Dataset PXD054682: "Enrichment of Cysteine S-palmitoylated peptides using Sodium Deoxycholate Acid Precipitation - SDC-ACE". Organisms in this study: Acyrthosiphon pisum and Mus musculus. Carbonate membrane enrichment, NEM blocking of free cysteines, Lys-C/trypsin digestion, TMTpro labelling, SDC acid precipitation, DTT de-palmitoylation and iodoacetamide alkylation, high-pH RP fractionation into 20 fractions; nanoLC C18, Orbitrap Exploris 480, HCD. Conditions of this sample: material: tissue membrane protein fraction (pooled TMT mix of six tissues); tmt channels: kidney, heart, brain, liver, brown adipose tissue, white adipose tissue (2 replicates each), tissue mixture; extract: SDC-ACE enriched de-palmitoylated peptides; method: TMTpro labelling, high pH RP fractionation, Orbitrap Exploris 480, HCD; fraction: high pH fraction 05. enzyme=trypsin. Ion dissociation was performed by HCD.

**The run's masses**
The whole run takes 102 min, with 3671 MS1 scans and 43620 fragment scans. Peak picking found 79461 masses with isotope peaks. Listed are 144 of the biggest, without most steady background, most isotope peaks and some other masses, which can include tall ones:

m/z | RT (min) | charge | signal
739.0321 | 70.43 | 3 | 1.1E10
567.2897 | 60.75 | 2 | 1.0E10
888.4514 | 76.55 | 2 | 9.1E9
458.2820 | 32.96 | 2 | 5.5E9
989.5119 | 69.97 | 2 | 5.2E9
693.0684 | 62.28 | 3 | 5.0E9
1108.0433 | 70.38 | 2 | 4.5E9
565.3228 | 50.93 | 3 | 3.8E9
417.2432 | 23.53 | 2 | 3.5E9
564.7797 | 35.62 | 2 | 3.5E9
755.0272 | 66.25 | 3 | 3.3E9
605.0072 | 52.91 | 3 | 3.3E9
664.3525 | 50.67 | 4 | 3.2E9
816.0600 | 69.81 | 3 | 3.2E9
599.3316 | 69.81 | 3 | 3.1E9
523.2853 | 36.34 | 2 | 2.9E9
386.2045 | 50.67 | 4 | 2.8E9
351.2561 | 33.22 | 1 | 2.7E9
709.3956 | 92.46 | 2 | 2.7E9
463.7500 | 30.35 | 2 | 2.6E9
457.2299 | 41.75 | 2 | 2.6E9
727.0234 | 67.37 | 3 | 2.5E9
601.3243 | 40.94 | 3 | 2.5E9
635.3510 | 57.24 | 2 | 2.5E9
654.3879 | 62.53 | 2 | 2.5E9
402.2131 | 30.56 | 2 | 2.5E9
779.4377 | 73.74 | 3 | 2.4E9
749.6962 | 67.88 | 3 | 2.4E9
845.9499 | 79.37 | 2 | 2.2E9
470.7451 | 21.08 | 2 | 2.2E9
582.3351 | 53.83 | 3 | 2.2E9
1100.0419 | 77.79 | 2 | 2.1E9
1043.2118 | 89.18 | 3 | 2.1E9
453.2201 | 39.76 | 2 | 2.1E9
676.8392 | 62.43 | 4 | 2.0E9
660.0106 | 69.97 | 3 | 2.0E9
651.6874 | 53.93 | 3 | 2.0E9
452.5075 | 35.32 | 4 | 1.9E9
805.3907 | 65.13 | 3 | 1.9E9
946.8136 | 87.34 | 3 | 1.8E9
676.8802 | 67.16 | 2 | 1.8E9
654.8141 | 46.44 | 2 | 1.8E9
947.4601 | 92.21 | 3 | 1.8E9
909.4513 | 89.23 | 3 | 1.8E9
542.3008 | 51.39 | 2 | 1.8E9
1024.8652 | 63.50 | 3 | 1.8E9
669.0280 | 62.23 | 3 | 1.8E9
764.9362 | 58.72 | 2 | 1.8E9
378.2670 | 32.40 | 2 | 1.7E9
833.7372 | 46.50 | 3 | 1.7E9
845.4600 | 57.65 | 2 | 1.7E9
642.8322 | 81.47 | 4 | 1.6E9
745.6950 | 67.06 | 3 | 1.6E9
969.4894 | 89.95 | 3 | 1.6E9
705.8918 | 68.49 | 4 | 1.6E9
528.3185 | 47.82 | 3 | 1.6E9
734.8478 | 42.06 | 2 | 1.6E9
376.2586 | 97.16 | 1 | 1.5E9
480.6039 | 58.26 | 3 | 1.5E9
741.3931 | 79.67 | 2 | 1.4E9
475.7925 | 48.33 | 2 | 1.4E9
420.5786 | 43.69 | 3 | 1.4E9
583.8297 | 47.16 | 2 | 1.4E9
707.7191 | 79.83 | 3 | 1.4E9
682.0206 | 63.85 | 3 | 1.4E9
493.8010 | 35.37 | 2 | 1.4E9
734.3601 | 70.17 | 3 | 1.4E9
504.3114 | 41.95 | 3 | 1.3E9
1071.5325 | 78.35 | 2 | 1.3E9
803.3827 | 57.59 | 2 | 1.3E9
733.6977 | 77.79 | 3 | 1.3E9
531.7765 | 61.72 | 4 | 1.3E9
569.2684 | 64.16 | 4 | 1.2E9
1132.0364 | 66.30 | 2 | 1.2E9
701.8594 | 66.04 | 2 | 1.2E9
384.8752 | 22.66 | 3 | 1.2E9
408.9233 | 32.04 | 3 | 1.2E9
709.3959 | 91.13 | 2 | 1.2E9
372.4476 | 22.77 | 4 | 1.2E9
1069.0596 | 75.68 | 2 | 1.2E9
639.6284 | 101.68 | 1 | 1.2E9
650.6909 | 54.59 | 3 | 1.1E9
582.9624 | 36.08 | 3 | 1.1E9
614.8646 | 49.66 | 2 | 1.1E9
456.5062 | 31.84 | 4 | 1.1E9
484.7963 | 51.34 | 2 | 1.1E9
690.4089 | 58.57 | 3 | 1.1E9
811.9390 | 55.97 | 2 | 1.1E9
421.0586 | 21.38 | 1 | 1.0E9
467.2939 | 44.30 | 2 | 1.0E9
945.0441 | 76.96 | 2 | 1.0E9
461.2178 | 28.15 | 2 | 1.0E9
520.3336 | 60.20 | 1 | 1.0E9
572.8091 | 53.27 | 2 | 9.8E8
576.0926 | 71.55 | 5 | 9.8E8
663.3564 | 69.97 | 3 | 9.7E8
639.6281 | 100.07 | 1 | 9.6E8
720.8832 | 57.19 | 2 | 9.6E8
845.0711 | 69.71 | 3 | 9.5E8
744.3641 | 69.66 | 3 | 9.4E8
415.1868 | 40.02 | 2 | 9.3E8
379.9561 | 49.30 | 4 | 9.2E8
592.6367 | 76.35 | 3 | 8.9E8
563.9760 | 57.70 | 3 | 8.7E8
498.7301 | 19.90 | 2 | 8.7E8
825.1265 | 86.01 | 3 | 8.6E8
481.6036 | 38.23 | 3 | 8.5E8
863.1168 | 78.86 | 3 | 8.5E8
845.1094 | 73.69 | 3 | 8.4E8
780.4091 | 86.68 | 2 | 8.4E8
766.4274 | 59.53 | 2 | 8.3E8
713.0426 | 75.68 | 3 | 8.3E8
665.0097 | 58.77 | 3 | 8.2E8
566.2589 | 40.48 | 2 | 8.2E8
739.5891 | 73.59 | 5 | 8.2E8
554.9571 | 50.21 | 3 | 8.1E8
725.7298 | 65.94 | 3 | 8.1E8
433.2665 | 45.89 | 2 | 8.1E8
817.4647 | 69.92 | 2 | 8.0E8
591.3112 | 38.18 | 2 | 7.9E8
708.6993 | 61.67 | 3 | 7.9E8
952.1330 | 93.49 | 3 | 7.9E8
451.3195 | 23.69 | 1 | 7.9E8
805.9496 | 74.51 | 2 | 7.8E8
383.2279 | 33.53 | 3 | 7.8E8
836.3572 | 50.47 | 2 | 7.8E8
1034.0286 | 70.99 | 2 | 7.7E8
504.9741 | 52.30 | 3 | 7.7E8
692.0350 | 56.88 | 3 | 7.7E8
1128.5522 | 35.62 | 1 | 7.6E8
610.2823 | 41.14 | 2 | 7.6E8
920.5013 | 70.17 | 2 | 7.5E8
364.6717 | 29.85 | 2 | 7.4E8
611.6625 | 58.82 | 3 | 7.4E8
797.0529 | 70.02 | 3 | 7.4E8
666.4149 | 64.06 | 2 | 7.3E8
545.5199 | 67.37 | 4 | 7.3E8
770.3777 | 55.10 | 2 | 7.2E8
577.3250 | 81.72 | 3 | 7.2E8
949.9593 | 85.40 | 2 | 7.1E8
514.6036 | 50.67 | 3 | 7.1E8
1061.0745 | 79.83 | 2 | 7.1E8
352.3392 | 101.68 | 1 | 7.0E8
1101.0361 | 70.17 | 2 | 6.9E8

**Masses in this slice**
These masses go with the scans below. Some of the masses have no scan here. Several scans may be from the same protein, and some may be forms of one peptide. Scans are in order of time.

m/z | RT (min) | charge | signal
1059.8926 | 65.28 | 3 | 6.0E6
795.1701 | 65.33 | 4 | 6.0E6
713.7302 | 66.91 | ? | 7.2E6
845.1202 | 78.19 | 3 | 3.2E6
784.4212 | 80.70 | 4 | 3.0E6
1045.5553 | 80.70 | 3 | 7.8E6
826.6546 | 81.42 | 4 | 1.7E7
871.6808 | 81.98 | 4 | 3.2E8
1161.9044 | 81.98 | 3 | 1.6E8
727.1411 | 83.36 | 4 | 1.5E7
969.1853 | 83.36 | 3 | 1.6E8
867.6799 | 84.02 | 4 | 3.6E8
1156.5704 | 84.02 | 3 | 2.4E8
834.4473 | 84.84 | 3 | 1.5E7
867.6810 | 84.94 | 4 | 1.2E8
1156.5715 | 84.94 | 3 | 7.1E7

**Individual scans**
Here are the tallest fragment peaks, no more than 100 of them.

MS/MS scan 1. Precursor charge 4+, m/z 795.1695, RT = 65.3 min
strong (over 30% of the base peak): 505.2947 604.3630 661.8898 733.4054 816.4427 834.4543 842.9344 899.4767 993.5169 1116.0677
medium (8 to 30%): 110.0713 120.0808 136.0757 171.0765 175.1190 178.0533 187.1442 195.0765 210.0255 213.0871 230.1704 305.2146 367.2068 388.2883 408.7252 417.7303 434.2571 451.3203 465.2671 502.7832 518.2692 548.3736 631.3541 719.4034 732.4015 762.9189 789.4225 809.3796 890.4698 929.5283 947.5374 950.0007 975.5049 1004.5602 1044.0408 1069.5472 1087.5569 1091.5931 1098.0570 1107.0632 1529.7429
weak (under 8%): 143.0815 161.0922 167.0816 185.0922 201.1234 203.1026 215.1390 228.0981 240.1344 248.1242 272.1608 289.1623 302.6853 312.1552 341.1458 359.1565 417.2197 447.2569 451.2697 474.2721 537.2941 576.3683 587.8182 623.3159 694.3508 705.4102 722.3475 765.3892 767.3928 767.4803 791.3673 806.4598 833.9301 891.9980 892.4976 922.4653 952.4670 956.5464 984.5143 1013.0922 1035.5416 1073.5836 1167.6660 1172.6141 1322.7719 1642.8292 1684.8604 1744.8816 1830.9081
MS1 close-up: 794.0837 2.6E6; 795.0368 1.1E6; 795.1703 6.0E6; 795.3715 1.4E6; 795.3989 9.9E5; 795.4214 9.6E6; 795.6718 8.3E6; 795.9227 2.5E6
Identified fragments:
  175.12 y1
  289.16 y2
  417.22 y3
  518.27 y4
  631.35 y5
  732.40 y6
  789.42 y7
  890.47 y8
  1322.77 y9
  661.89 y9 2+
  719.40 y10 2+
  762.92 y11 2+
  1684.86 y12
  842.93 y12 2+
  899.48 y13 2+
  950.00 y14 2+
  993.52 y15 2+
  1044.04 y16 2+
  1087.56 y17 2+
  1116.07 y18 2+
  1172.61 y19 2+
  434.26 b1
  505.29 b2
  604.36 b3
  733.41 b4
  834.45 b5
  947.54 b6
  1004.56 b7
  1091.59 b8
  833.93 y12-H2O 2+
  984.51 y15-H2O 2+
  1107.06 y18-H2O 2+
  816.44 b5-H2O
  929.53 b6-H2O
  1073.58 b8-H2O
  576.37 a3
  705.41 a4
  806.46 a5
  187.14 TL-CO internal
  215.14 TL internal
  272.16 TLG internal
  305.21 whole tag
What it could be:
  [TMTpro]-EAVETLGSTSTIC[Carbamidomethyl]SDK[TMTpro]TGTLTQNR - 99%

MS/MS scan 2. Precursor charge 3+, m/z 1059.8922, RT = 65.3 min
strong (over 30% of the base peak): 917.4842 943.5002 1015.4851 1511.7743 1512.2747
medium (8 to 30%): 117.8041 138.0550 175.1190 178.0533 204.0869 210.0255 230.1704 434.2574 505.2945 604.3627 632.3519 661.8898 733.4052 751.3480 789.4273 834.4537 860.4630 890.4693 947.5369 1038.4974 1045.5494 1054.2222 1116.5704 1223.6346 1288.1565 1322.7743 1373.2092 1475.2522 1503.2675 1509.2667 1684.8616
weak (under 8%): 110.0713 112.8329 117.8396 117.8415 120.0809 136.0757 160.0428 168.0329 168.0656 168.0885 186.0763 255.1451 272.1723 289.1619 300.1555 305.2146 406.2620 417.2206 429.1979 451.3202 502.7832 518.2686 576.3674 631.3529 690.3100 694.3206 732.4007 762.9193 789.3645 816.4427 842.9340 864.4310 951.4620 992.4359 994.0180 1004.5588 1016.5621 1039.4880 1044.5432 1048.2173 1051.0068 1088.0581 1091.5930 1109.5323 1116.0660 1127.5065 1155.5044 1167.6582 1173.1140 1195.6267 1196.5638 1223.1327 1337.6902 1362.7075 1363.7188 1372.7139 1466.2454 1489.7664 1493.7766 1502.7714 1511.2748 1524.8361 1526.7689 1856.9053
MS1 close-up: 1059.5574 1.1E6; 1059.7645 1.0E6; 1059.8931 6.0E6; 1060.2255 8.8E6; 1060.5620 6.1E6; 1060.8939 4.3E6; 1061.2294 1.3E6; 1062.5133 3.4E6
Same neutral mass as scan 1, at another charge and at about the same time. The peaks in common include that scan's y7, y8, y9, y9 2+, y11 2+, y12, y12 2+ and y18 2+.
Identified fragments:
  175.12 y1
  289.16 y2
  417.22 y3
  518.27 y4
  631.35 y5
  732.40 y6
  789.43 y7
  890.47 y8
  1322.77 y9
  661.89 y9 2+
  1524.84 y11
  762.92 y11 2+
  1684.86 y12
  842.93 y12 2+
  1116.07 y18 2+
  1223.13 y20 2+
  1372.71 y23 2+
  434.26 b1
  505.29 b2
  604.36 b3
  733.41 b4
  834.45 b5
  947.54 b6
  1004.56 b7
  1091.59 b8
  1223.63 b18 2+
  816.44 b5-H2O
  1362.71 b11-H2O
  406.26 a1
  576.37 a3
  1054.22 prec-NH3 3+
  300.16 AVE internal
  305.21 whole tag
  1116.57 y18 2+ M+1
  1363.72 b11-H2O M+1
  1373.21 y23 2+ M+1
What it could be:
  [TMTpro]-EAVETLGSTSTIC[Carbamidomethyl]SDK[TMTpro]TGTLTQNR - 99%

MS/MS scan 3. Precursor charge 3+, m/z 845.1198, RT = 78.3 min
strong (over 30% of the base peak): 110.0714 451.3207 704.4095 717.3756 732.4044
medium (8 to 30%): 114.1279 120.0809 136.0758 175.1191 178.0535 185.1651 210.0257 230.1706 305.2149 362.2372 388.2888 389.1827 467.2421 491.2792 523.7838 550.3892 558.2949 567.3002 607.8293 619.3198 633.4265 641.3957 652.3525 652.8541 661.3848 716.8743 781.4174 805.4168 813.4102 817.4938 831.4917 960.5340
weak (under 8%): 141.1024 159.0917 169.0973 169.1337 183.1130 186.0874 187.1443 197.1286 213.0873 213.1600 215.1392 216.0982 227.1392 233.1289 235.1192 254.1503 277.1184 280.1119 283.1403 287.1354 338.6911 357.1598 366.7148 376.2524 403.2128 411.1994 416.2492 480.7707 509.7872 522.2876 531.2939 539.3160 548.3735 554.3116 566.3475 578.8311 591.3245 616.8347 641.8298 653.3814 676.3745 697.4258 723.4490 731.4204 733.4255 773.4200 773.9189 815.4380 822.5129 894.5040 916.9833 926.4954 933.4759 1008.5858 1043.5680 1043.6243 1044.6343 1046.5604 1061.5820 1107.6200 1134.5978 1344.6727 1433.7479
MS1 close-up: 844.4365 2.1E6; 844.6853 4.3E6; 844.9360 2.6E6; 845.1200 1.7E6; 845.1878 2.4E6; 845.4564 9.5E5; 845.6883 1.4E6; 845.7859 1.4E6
Identified fragments:
  451.32 y1
  566.35 y2
  653.38 y3
  813.41 y4
  926.50 y5
  661.38 b3
  831.49 b5
  960.53 b6
  1061.58 b7
  1043.57 b7-H2O
  305.21 whole tag
What it could be:
  [TMTpro]-NLEAVETLGSTSTIC[Carbamidomethyl]SDK[TMTpro] - 90%
Probably co-isolated: [TMTpro]-AYHEQLSVAEITNAC[Carbamidomethyl]FEPANQM[Oxidation]VK[TMTpro] (4+), giving b2 539.32, y2 550.39, b3 676.37, y3 697.43, b4 805.42, b5 933.48, b6 1046.56, y7 1107.62

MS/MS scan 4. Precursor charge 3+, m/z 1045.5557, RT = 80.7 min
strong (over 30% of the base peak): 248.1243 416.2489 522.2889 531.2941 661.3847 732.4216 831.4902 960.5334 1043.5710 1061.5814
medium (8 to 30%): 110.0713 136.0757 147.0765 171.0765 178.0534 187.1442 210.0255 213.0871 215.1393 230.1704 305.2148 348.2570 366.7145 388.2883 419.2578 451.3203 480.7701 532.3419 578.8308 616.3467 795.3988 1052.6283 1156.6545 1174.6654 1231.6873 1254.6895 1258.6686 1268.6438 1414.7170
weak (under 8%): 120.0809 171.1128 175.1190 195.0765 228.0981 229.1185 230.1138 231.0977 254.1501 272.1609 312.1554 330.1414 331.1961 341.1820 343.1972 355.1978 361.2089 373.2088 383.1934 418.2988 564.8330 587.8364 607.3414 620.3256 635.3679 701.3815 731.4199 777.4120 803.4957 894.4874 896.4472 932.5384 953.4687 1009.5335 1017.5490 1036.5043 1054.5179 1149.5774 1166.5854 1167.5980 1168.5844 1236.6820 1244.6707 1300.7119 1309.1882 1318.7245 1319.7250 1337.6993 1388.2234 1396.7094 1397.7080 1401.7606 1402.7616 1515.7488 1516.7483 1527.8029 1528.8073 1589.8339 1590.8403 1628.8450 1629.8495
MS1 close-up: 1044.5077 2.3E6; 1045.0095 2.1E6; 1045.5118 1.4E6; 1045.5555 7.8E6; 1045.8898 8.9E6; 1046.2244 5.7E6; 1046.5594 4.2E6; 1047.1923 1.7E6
Compared with scan 3, the neutral mass is about 601.31 Da heavier. Shared peaks include that scan's b3, b5, b6 and b7. Shifted by that mass: scan 3's y1 to 1052.63 (y7 here), y3 to 1254.69 (y9 here), y4 to 1414.72 (y10 here), y5 to 1527.80 (y11 here).
Identified fragments:
  147.08 y1
  248.12 y2
  361.21 y3
  620.33 y6
  1052.63 y7
  1254.69 y9
  1414.72 y10
  1527.80 y11
  1628.85 y12
  419.26 b1
  532.34 b2
  661.38 b3
  732.42 b4
  831.49 b5
  960.53 b6
  1061.58 b7
  1174.67 b8
  1231.69 b9
  1318.72 b10
  230.11 y2-H2O
  231.10 y2-NH3
  343.20 y3-H2O
  1236.68 y9-H2O
  1396.71 y10-H2O
  1043.57 b7-H2O
  1156.65 b8-H2O
  1300.71 b10-H2O
  1401.76 b11-H2O
  1589.83 b13-H2O
  803.50 a5
  932.54 a6
  171.11 AV internal
  187.14 TL-CO internal
  215.14 TL internal
  229.12 VE internal
  254.15 TLG-H2O internal
  272.16 TLG internal
  373.21 TGTL internal
  635.37 SDK[TMTpro] internal
  795.40 C[Carbamidomethyl]SDK[TMTpro] internal
  305.21 whole tag
  1319.73 b10 M+1
  1397.71 y10-H2O M+1
  1402.76 b11-H2O M+1
  1528.81 y11 M+1
  1590.84 b13-H2O M+1
  1629.85 y12 M+1
What it could be:
  [TMTpro]-NLEAVETLGSTSTIC[Carbamidomethyl]SDK[TMTpro]TGTLTQ - 99%

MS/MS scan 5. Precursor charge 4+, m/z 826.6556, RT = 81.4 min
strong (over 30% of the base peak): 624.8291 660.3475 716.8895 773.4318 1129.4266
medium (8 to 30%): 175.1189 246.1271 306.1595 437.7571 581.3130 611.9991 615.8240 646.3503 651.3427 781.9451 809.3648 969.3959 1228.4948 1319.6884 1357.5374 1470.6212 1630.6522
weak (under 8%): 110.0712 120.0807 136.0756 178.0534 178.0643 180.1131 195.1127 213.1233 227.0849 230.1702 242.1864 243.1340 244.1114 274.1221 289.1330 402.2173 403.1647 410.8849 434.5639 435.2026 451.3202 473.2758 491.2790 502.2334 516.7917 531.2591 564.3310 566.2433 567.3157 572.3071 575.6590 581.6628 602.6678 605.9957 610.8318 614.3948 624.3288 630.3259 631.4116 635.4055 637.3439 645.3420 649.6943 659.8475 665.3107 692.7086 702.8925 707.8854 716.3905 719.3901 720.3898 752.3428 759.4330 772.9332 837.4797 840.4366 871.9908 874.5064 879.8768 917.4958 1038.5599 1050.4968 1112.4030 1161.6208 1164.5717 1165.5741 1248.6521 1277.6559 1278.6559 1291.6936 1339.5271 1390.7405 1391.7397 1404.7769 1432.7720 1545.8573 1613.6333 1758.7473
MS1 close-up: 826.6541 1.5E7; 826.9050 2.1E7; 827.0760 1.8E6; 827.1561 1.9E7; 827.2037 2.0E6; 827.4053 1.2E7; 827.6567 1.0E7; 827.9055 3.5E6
Identified fragments:
  175.12 y1
  306.16 y2
  435.20 y3
  566.24 y4
  665.31 y5
  752.34 y6
  809.36 y7
  969.40 y8
  1129.43 y9
  1228.49 y10
  1357.54 y11
  1470.62 y12
  1630.65 y13
  837.48 b14 2+
  917.50 b15 2+
  612.00 b15 3+
  649.69 b16 3+
  1038.56 b17 2+
  692.71 b17 3+
  289.13 y2-NH3
  1112.40 y9-NH3
  1339.53 y11-H2O
  1613.63 y13-NH3
  403.16 C[Carbamidomethyl]IE internal
  502.23 C[Carbamidomethyl]IEV internal
What it could be:
  RAVAGDASESALLK[TMTpro]C[Carbamidomethyl]IEVC[Carbamidomethyl]C[Carbamidomethyl]GSVMEMR - 99%

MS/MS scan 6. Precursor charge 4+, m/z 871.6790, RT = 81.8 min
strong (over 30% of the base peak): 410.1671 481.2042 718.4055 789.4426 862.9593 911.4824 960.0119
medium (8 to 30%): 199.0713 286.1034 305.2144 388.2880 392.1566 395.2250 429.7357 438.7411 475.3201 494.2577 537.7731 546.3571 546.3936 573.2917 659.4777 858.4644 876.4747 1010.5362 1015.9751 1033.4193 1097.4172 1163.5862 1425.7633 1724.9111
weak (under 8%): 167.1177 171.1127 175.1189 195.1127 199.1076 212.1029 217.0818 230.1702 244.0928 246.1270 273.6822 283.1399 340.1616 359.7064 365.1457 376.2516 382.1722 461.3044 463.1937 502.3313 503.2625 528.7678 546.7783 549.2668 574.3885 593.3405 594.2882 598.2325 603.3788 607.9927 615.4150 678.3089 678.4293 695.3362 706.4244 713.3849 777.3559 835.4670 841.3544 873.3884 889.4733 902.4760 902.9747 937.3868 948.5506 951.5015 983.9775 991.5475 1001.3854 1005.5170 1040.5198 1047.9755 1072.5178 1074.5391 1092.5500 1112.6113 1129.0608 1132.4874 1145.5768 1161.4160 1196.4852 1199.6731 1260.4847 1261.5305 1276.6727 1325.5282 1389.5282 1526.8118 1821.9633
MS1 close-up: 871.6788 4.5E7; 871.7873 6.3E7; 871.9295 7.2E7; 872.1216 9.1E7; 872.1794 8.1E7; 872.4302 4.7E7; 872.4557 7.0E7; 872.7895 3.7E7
Identified fragments:
  175.12 y1
  598.23 y4
  841.35 y7
  1001.39 y8
  1161.42 y9
  1260.48 y10
  1389.53 y11
  1047.98 y14 2+
  376.25 b1
  475.32 b2
  546.36 b3
  603.38 b4
  718.41 b5
  789.44 b6
  876.47 b7
  1005.52 b8
  1092.55 b9
  1163.59 b10
  1276.67 b11
  991.55 b14 2+
  1112.61 b16 2+
  777.36 y7-CH4SO
  937.39 y8-CH4SO
  1097.42 y9-CH4SO
  1196.49 y10-CH4SO
  1325.53 y11-CH4SO
  1015.98 y14-CH4SO 2+
  858.46 b7-H2O
  1074.54 b9-H2O
  1145.58 b10-H2O
  244.09 AGD internal
  659.48 LLK[TMTpro] internal
  706.42 LK[TMTpro]C[Carbamidomethyl] internal
  835.47 K[TMTpro]C[Carbamidomethyl]IE internal
  305.21 whole tag
What it could be:
  [TMTpro]-AVAGDASESALLK[TMTpro]C[Carbamidomethyl]IEVC[Carbamidomethyl]C[Carbamidomethyl]GSVM[Oxidation]EM[Oxidation]R - 99%

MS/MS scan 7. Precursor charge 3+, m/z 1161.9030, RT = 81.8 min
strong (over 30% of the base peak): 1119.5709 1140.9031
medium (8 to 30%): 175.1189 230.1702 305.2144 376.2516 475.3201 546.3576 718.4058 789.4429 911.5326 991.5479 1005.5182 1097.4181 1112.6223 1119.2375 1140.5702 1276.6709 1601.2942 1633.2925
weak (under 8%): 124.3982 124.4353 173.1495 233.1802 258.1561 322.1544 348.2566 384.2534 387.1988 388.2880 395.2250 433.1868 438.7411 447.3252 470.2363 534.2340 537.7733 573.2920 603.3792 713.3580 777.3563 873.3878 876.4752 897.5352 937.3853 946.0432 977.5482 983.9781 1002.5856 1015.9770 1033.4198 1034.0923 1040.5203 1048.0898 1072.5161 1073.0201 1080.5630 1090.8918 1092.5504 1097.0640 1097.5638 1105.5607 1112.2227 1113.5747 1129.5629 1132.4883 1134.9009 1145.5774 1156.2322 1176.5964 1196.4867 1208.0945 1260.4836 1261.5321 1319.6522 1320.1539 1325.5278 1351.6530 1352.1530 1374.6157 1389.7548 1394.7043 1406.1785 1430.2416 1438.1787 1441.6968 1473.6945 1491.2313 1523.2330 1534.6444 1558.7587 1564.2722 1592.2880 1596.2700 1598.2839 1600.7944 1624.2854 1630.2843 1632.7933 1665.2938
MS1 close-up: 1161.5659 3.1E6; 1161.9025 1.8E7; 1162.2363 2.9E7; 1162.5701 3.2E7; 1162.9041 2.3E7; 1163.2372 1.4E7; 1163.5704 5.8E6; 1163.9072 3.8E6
Same neutral mass as scan 6, at another charge and at about the same time. The peaks in common include that scan's b6, b7, b8, b9, b11, b14 2+, y1 and y10.
Identified fragments:
  175.12 y1
  322.15 y2
  1260.48 y10
  376.25 b1
  475.32 b2
  546.36 b3
  603.38 b4
  718.41 b5
  789.44 b6
  876.48 b7
  1005.52 b8
  1092.55 b9
  1276.67 b11
  1389.75 b12
  911.53 b13 2+
  991.55 b14 2+
  1048.09 b15 2+
  258.16 y2-CH4SO
  387.20 y3-CH4SO
  433.19 y3-H2O
  534.23 y4-CH4SO
  777.36 y7-CH4SO
  937.39 y8-CH4SO
  1097.42 y9-CH4SO
  1196.49 y10-CH4SO
  1325.53 y11-CH4SO
  1145.58 b10-H2O
  348.26 a1
  447.33 a2
  1140.57 prec-CH4SO 3+
  1156.23 prec-NH3 3+
  305.21 whole tag
What it could be:
  [TMTpro]-AVAGDASESALLK[TMTpro]C[Carbamidomethyl]IEVC[Carbamidomethyl]C[Carbamidomethyl]GSVM[Oxidation]EM[Oxidation]R - 99%

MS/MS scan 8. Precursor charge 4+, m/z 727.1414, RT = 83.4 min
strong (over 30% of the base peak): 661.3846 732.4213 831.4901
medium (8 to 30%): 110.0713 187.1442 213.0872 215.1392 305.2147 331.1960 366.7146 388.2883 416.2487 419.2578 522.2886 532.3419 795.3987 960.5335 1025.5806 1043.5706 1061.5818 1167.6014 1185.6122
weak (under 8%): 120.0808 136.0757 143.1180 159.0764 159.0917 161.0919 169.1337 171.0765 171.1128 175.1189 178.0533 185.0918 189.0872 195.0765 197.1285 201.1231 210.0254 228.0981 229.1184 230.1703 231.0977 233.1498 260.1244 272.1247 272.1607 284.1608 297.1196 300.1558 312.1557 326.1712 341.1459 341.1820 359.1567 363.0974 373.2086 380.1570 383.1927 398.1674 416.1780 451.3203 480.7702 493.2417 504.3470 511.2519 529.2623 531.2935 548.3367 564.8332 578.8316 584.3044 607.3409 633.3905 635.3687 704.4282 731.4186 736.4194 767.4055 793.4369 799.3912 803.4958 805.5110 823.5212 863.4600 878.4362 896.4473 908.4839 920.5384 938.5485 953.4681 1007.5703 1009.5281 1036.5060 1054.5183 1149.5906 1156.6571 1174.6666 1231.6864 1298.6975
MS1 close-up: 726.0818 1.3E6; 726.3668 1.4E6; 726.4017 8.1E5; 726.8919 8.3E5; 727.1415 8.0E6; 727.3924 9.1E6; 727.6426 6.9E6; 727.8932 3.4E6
Relative to scan 4, this peptide measures about 229.11 Da lighter. Shared peaks include scan 4's b2, b3, b4, b5, b6, b7, b8 and b9. Moved by the same mass: that scan's y7 to 823.52 (y5 here), y9 to 1025.58 (y7 here), y10 to 1185.61 (y8 here), y11 to 1298.70 (y9 here).
Identified fragments:
  233.15 y2
  823.52 y5
  938.55 y6
  1025.58 y7
  1185.61 y8
  1298.70 y9
  419.26 b1
  532.34 b2
  661.38 b3
  732.42 b4
  831.49 b5
  960.53 b6
  1061.58 b7
  1174.67 b8
  1231.69 b9
  215.14 y2-H2O
  272.16 y3-H2O
  373.21 y4-H2O
  805.51 y5-H2O
  920.54 y6-H2O
  1007.57 y7-H2O
  1167.60 y8-H2O
  584.30 y8-H2O 2+
  1043.57 b7-H2O
  1156.66 b8-H2O
  504.35 a2
  633.39 a3
  704.43 a4
  803.50 a5
  143.12 AV-CO internal
  159.08 TG internal
  161.09 ST-CO internal
  171.08 ST-H2O internal
  171.11 AV internal
  189.09 ST internal
  201.12 VE-CO internal
  213.09 ET-H2O internal
  229.12 VE internal
  231.10 ET internal
  260.12 TGT internal
  300.16 EAV internal
  363.10 C[Carbamidomethyl]SD internal
  548.34 DK[TMTpro] internal
  635.37 SDK[TMTpro] internal
  736.42 SDK[TMTpro]T internal
  795.40 C[Carbamidomethyl]SDK[TMTpro] internal
  305.21 whole tag
What it could be:
  [TMTpro]-NLEAVETLGSTSTIC[Carbamidomethyl]SDK[TMTpro]TGTL - 99%

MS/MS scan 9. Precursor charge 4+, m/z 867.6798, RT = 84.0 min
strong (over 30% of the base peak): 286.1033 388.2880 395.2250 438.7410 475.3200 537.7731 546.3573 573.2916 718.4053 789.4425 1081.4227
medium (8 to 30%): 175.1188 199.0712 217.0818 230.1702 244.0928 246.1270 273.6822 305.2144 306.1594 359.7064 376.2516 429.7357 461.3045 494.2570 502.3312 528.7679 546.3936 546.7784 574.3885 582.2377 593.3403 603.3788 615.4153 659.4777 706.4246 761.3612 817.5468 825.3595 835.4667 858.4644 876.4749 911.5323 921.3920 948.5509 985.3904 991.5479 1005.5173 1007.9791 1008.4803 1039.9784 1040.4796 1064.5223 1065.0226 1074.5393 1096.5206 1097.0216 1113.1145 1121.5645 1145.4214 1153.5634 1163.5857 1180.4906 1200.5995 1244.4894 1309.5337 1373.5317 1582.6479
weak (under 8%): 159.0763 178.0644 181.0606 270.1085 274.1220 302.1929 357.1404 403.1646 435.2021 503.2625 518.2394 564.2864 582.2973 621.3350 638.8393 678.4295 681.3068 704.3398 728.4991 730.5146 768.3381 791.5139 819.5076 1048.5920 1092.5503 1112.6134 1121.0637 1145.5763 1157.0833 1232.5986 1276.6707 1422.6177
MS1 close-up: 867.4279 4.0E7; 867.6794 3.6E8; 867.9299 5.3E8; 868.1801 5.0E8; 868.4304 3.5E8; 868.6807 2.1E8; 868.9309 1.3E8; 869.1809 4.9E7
Compared with scan 6, this peptide measures about 16.00 Da lighter. Recurring here: scan 6's b7, b8, b9, b10, b11, b14 2+, b16 2+ and y1. Shifted by that mass: scan 6's y4 to 582.24, y7 to 825.36, y8 to 985.39, y9 to 1145.42, y10 to 1244.49.
Identified fragments:
  175.12 y1
  306.16 y2
  435.20 y3
  582.24 y4
  681.31 y5
  768.34 y6
  825.36 y7
  985.39 y8
  1145.42 y9
  1244.49 y10
  1373.53 y11
  1039.98 y14 2+
  1096.52 y15 2+
  376.25 b1
  475.32 b2
  546.36 b3
  603.38 b4
  718.41 b5
  789.44 b6
  876.47 b7
  1005.52 b8
  1092.55 b9
  1163.59 b10
  1276.67 b11
  911.53 b13 2+
  991.55 b14 2+
  1112.61 b16 2+
  518.24 y4-CH4SO
  704.34 y6-CH4SO
  761.36 y7-CH4SO
  921.39 y8-CH4SO
  1081.42 y9-CH4SO
  1180.49 y10-CH4SO
  1309.53 y11-CH4SO
  1422.62 y12-CH4SO
  1582.65 y13-CH4SO
  1007.98 y14-CH4SO 2+
  1064.52 y15-CH4SO 2+
  858.46 b7-H2O
  1074.54 b9-H2O
  1145.58 b10-H2O
  244.09 AGD internal
  403.16 C[Carbamidomethyl]IE internal
  659.48 LLK[TMTpro] internal
  706.42 LK[TMTpro]C[Carbamidomethyl] internal
  730.51 ALLK[TMTpro] internal
  819.51 LLK[TMTpro]C[Carbamidomethyl] internal
  835.47 K[TMTpro]C[Carbamidomethyl]IE internal
  305.21 whole tag
  1008.48 y14-CH4SO 2+ M+1
  1040.48 y14 2+ M+1
  1065.02 y15-CH4SO 2+ M+1
  1097.02 y15 2+ M+1
  1113.11 b16 2+ M+1
What it could be:
  [TMTpro]-AVAGDASESALLK[TMTpro]C[Carbamidomethyl]IEVC[Carbamidomethyl]C[Carbamidomethyl]GSVM[Oxidation]EMR - 98%

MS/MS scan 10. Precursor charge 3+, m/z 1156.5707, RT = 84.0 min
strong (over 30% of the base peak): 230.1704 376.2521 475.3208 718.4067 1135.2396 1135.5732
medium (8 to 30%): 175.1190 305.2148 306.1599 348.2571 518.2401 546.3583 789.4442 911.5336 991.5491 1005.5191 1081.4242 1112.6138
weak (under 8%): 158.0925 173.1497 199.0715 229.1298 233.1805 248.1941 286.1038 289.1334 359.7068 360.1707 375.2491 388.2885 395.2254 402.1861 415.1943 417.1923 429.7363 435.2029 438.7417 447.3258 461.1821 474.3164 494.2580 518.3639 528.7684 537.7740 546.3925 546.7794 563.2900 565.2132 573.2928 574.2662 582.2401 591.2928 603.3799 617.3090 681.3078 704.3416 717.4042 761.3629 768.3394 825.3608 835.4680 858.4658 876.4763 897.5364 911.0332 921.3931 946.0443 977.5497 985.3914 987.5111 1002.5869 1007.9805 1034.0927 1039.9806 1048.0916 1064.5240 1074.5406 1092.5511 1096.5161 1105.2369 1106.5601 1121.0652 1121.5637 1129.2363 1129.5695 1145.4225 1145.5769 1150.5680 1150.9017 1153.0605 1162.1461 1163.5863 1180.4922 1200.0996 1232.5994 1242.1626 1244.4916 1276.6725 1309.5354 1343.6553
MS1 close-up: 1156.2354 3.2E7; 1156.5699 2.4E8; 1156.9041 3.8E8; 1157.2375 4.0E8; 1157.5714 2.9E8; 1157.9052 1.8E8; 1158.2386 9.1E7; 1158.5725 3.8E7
The same neutral mass as scan 9, in a different charge state and at about the same time. Shared peaks include scan 9's y5, y6, y7, y8, y9, y10, y14 2+ and y15 2+.
Identified fragments:
  175.12 y1
  306.16 y2
  435.20 y3
  582.24 y4
  681.31 y5
  768.34 y6
  825.36 y7
  985.39 y8
  1145.42 y9
  1244.49 y10
  1039.98 y14 2+
  1096.52 y15 2+
  1153.06 y16 2+
  376.25 b1
  475.32 b2
  546.36 b3
  603.38 b4
  718.41 b5
  789.44 b6
  876.48 b7
  1005.52 b8
  1092.55 b9
  1163.59 b10
  1276.67 b11
  911.53 b13 2+
  991.55 b14 2+
  1048.09 b15 2+
  1112.61 b16 2+
  1162.15 b17 2+
  1242.16 b18 2+
  158.09 y1-NH3
  289.13 y2-NH3
  417.19 y3-H2O
  518.24 y4-CH4SO
  565.21 y4-NH3
  617.31 y5-CH4SO
  704.34 y6-CH4SO
  761.36 y7-CH4SO
  921.39 y8-CH4SO
  1081.42 y9-CH4SO
  1180.49 y10-CH4SO
  1309.54 y11-CH4SO
  1007.98 y14-CH4SO 2+
  1064.52 y15-CH4SO 2+
  1121.07 y16-CH4SO 2+
  858.47 b7-H2O
  987.51 b8-H2O
  1074.54 b9-H2O
  1145.58 b10-H2O
  348.26 a1
  447.33 a2
  518.36 a3
  1135.24 prec-CH4SO 3+
  1150.57 prec-H2O 3+
  1150.90 prec-NH3 3+
  546.39 LK[TMTpro] internal
  835.47 K[TMTpro]C[Carbamidomethyl]IE internal
  305.21 whole tag
  1121.56 y16-CH4SO 2+ M+1
  1135.57 prec-CH4SO 3+ M+1
What it could be:
  [TMTpro]-AVAGDASESALLK[TMTpro]C[Carbamidomethyl]IEVC[Carbamidomethyl]C[Carbamidomethyl]GSVM[Oxidation]EMR - 99%

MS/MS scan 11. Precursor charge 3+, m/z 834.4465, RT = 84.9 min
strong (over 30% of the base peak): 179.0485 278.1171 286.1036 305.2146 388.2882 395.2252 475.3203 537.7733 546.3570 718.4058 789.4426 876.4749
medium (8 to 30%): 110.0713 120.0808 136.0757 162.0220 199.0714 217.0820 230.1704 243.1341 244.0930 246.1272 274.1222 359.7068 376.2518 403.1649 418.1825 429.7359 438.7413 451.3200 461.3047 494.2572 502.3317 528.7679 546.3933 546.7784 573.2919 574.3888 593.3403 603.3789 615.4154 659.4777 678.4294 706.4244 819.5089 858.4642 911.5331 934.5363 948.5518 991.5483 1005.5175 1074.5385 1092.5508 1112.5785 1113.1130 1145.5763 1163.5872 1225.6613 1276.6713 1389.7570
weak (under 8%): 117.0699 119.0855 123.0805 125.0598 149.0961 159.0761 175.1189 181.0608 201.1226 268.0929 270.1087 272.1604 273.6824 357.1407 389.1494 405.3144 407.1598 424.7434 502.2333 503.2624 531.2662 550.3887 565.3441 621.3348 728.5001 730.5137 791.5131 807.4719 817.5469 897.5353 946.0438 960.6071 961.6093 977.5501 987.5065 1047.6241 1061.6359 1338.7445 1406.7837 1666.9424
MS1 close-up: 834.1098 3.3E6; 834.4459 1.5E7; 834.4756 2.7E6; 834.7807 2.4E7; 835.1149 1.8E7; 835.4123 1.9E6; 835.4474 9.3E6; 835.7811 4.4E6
Compared with scan 9, the neutral mass is about 966.37 Da lighter. The peaks in common include that scan's b6, b7, b8, b9, b10, b11, b13 2+ and b14 2+. Shifted by that mass: scan 9's y9 to 179.05 (y1 here), y10 to 278.12 (y2 here), y11 to 407.16 (y3 here).
Identified fragments:
  179.05 y1
  278.12 y2
  407.16 y3
  1112.58 y6
  1225.66 y7
  1338.74 y8
  376.25 b1
  475.32 b2
  546.36 b3
  603.38 b4
  718.41 b5
  789.44 b6
  876.47 b7
  1005.52 b8
  1092.55 b9
  1163.59 b10
  1276.67 b11
  1389.76 b12
  911.53 b13 2+
  991.55 b14 2+
  389.15 y3-H2O
  502.23 y4-H2O
  858.46 b7-H2O
  987.51 b8-H2O
  1074.54 b9-H2O
  1145.58 b10-H2O
  159.08 AS internal
  199.07 SE-H2O internal
  217.08 SE internal
  243.13 IE internal
  244.09 AGD internal
  246.13 C[Carbamidomethyl]I-CO internal
  272.16 SAL internal
  274.12 C[Carbamidomethyl]I internal
  403.16 C[Carbamidomethyl]IE internal
  546.39 LK[TMTpro] internal
  565.34 K[TMTpro]C[Carbamidomethyl]-CO internal
  593.34 K[TMTpro]C[Carbamidomethyl] internal
  659.48 LLK[TMTpro] internal
  706.42 LK[TMTpro]C[Carbamidomethyl] internal
  730.51 ALLK[TMTpro] internal
  819.51 LLK[TMTpro]C[Carbamidomethyl] internal
  305.21 whole tag
What it could be:
  [TMTpro]-AVAGDASESALLK[TMTpro]C[Carbamidomethyl]IEVC[Carbamidomethyl] - 99%

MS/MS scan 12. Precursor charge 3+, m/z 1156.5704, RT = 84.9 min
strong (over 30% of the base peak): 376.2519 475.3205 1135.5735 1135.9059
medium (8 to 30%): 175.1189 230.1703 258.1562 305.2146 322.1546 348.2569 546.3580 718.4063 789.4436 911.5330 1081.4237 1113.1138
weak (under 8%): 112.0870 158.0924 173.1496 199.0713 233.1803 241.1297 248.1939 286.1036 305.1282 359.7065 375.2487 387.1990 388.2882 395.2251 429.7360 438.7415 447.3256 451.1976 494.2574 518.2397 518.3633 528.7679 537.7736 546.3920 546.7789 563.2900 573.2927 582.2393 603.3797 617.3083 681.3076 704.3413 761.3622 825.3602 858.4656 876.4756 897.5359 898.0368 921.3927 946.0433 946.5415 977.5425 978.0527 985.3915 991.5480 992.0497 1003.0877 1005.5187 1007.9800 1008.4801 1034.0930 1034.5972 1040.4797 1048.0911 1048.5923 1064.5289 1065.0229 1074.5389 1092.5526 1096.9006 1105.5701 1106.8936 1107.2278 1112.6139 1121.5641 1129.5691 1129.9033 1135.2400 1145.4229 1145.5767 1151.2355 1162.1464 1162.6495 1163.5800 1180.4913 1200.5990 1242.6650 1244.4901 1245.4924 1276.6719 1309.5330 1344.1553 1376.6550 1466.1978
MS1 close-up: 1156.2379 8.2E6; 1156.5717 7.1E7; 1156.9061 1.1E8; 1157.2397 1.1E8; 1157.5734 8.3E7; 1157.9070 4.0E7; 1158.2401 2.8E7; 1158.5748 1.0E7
The same neutral mass as scan 9, in a different charge state. A modification may sit on another residue here, which would move the fragments between the two sites. Shared peaks include scan 9's b16 2+, y1, y4, y5, y7, y8, y9 and y10.
Identified fragments:
  175.12 y1
  322.15 y2
  451.20 y3
  582.24 y4
  681.31 y5
  825.36 y7
  985.39 y8
  1145.42 y9
  1244.49 y10
  376.25 b1
  475.32 b2
  546.36 b3
  603.38 b4
  718.41 b5
  789.44 b6
  876.48 b7
  1005.52 b8
  1092.55 b9
  1163.58 b10
  1276.67 b11
  911.53 b13 2+
  991.55 b14 2+
  1048.09 b15 2+
  1112.61 b16 2+
  1162.15 b17 2+
  158.09 y1-NH3
  258.16 y2-CH4SO
  305.13 y2-NH3
  387.20 y3-CH4SO
  518.24 y4-CH4SO
  617.31 y5-CH4SO
  704.34 y6-CH4SO
  761.36 y7-CH4SO
  921.39 y8-CH4SO
  1081.42 y9-CH4SO
  1180.49 y10-CH4SO
  1309.53 y11-CH4SO
  858.47 b7-H2O
  1074.54 b9-H2O
  1145.58 b10-H2O
  348.26 a1
  447.33 a2
  518.36 a3
  1135.24 prec-CH4SO 3+
  546.39 LK[TMTpro] internal
  112.09 immonium R-NH3
  305.21 whole tag
  992.05 b14 2+ M+1
  1048.59 b15 2+ M+1
  1113.11 b16 2+ M+1
  1162.65 b17 2+ M+1
  1245.49 y10 M+1
What it could be:
  [TMTpro]-AVAGDASESALLK[TMTpro]C[Carbamidomethyl]IEVC[Carbamidomethyl]C[Carbamidomethyl]GSVMEM[Oxidation]R - 99%

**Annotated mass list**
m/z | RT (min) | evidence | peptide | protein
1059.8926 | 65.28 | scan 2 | [TMTpro]-EAVETLGSTSTIC[Carbamidomethyl]SDK[TMTpro]TGTLTQNR | Atp1a1 (or a close relative)
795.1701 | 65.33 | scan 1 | [TMTpro]-EAVETLGSTSTIC[Carbamidomethyl]SDK[TMTpro]TGTLTQNR | Atp1a1 (or a close relative)
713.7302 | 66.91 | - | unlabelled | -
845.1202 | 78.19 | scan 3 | [TMTpro]-NLEAVETLGSTSTIC[Carbamidomethyl]SDK[TMTpro] | Atp1a1 (or a close relative)
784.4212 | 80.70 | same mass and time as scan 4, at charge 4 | [TMTpro]-NLEAVETLGSTSTIC[Carbamidomethyl]SDK[TMTpro]TGTLTQ | Atp1a1 (or a close relative)
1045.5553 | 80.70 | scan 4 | [TMTpro]-NLEAVETLGSTSTIC[Carbamidomethyl]SDK[TMTpro]TGTLTQ | Atp1a1 (or a close relative)
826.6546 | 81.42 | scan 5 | RAVAGDASESALLK[TMTpro]C[Carbamidomethyl]IEVC[Carbamidomethyl]C[Carbamidomethyl]GSVMEMR | Atp1a1
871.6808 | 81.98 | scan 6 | [TMTpro]-AVAGDASESALLK[TMTpro]C[Carbamidomethyl]IEVC[Carbamidomethyl]C[Carbamidomethyl]GSVM[Oxidation]EM[Oxidation]R | Atp1a1
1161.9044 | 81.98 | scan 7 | [TMTpro]-AVAGDASESALLK[TMTpro]C[Carbamidomethyl]IEVC[Carbamidomethyl]C[Carbamidomethyl]GSVM[Oxidation]EM[Oxidation]R | Atp1a1
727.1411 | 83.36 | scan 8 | [TMTpro]-NLEAVETLGSTSTIC[Carbamidomethyl]SDK[TMTpro]TGTL | Atp1a1 (or a close relative)
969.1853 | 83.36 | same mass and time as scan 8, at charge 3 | [TMTpro]-NLEAVETLGSTSTIC[Carbamidomethyl]SDK[TMTpro]TGTL | Atp1a1 (or a close relative)
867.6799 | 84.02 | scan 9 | [TMTpro]-AVAGDASESALLK[TMTpro]C[Carbamidomethyl]IEVC[Carbamidomethyl]C[Carbamidomethyl]GSVM[Oxidation]EMR | Atp1a1
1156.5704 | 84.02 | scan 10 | [TMTpro]-AVAGDASESALLK[TMTpro]C[Carbamidomethyl]IEVC[Carbamidomethyl]C[Carbamidomethyl]GSVM[Oxidation]EMR | Atp1a1
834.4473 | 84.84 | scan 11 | [TMTpro]-AVAGDASESALLK[TMTpro]C[Carbamidomethyl]IEVC[Carbamidomethyl] | Atp1a1
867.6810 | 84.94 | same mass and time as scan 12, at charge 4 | [TMTpro]-AVAGDASESALLK[TMTpro]C[Carbamidomethyl]IEVC[Carbamidomethyl]C[Carbamidomethyl]GSVMEM[Oxidation]R | Atp1a1
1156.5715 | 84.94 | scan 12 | [TMTpro]-AVAGDASESALLK[TMTpro]C[Carbamidomethyl]IEVC[Carbamidomethyl]C[Carbamidomethyl]GSVMEM[Oxidation]R | Atp1a1

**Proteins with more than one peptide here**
- Scans 1, 2, 3, 4, 5, 6, 7, 8, 9, 10, 11 and 12: 7 peptides of Sodium/potassium-transporting ATPase subunit alpha-1 (Atp1a1, Q8VDN2). These scans cover residues 360-385 and 445-471 of its 1023 residues. 4 of the peptides could also come from a close relative.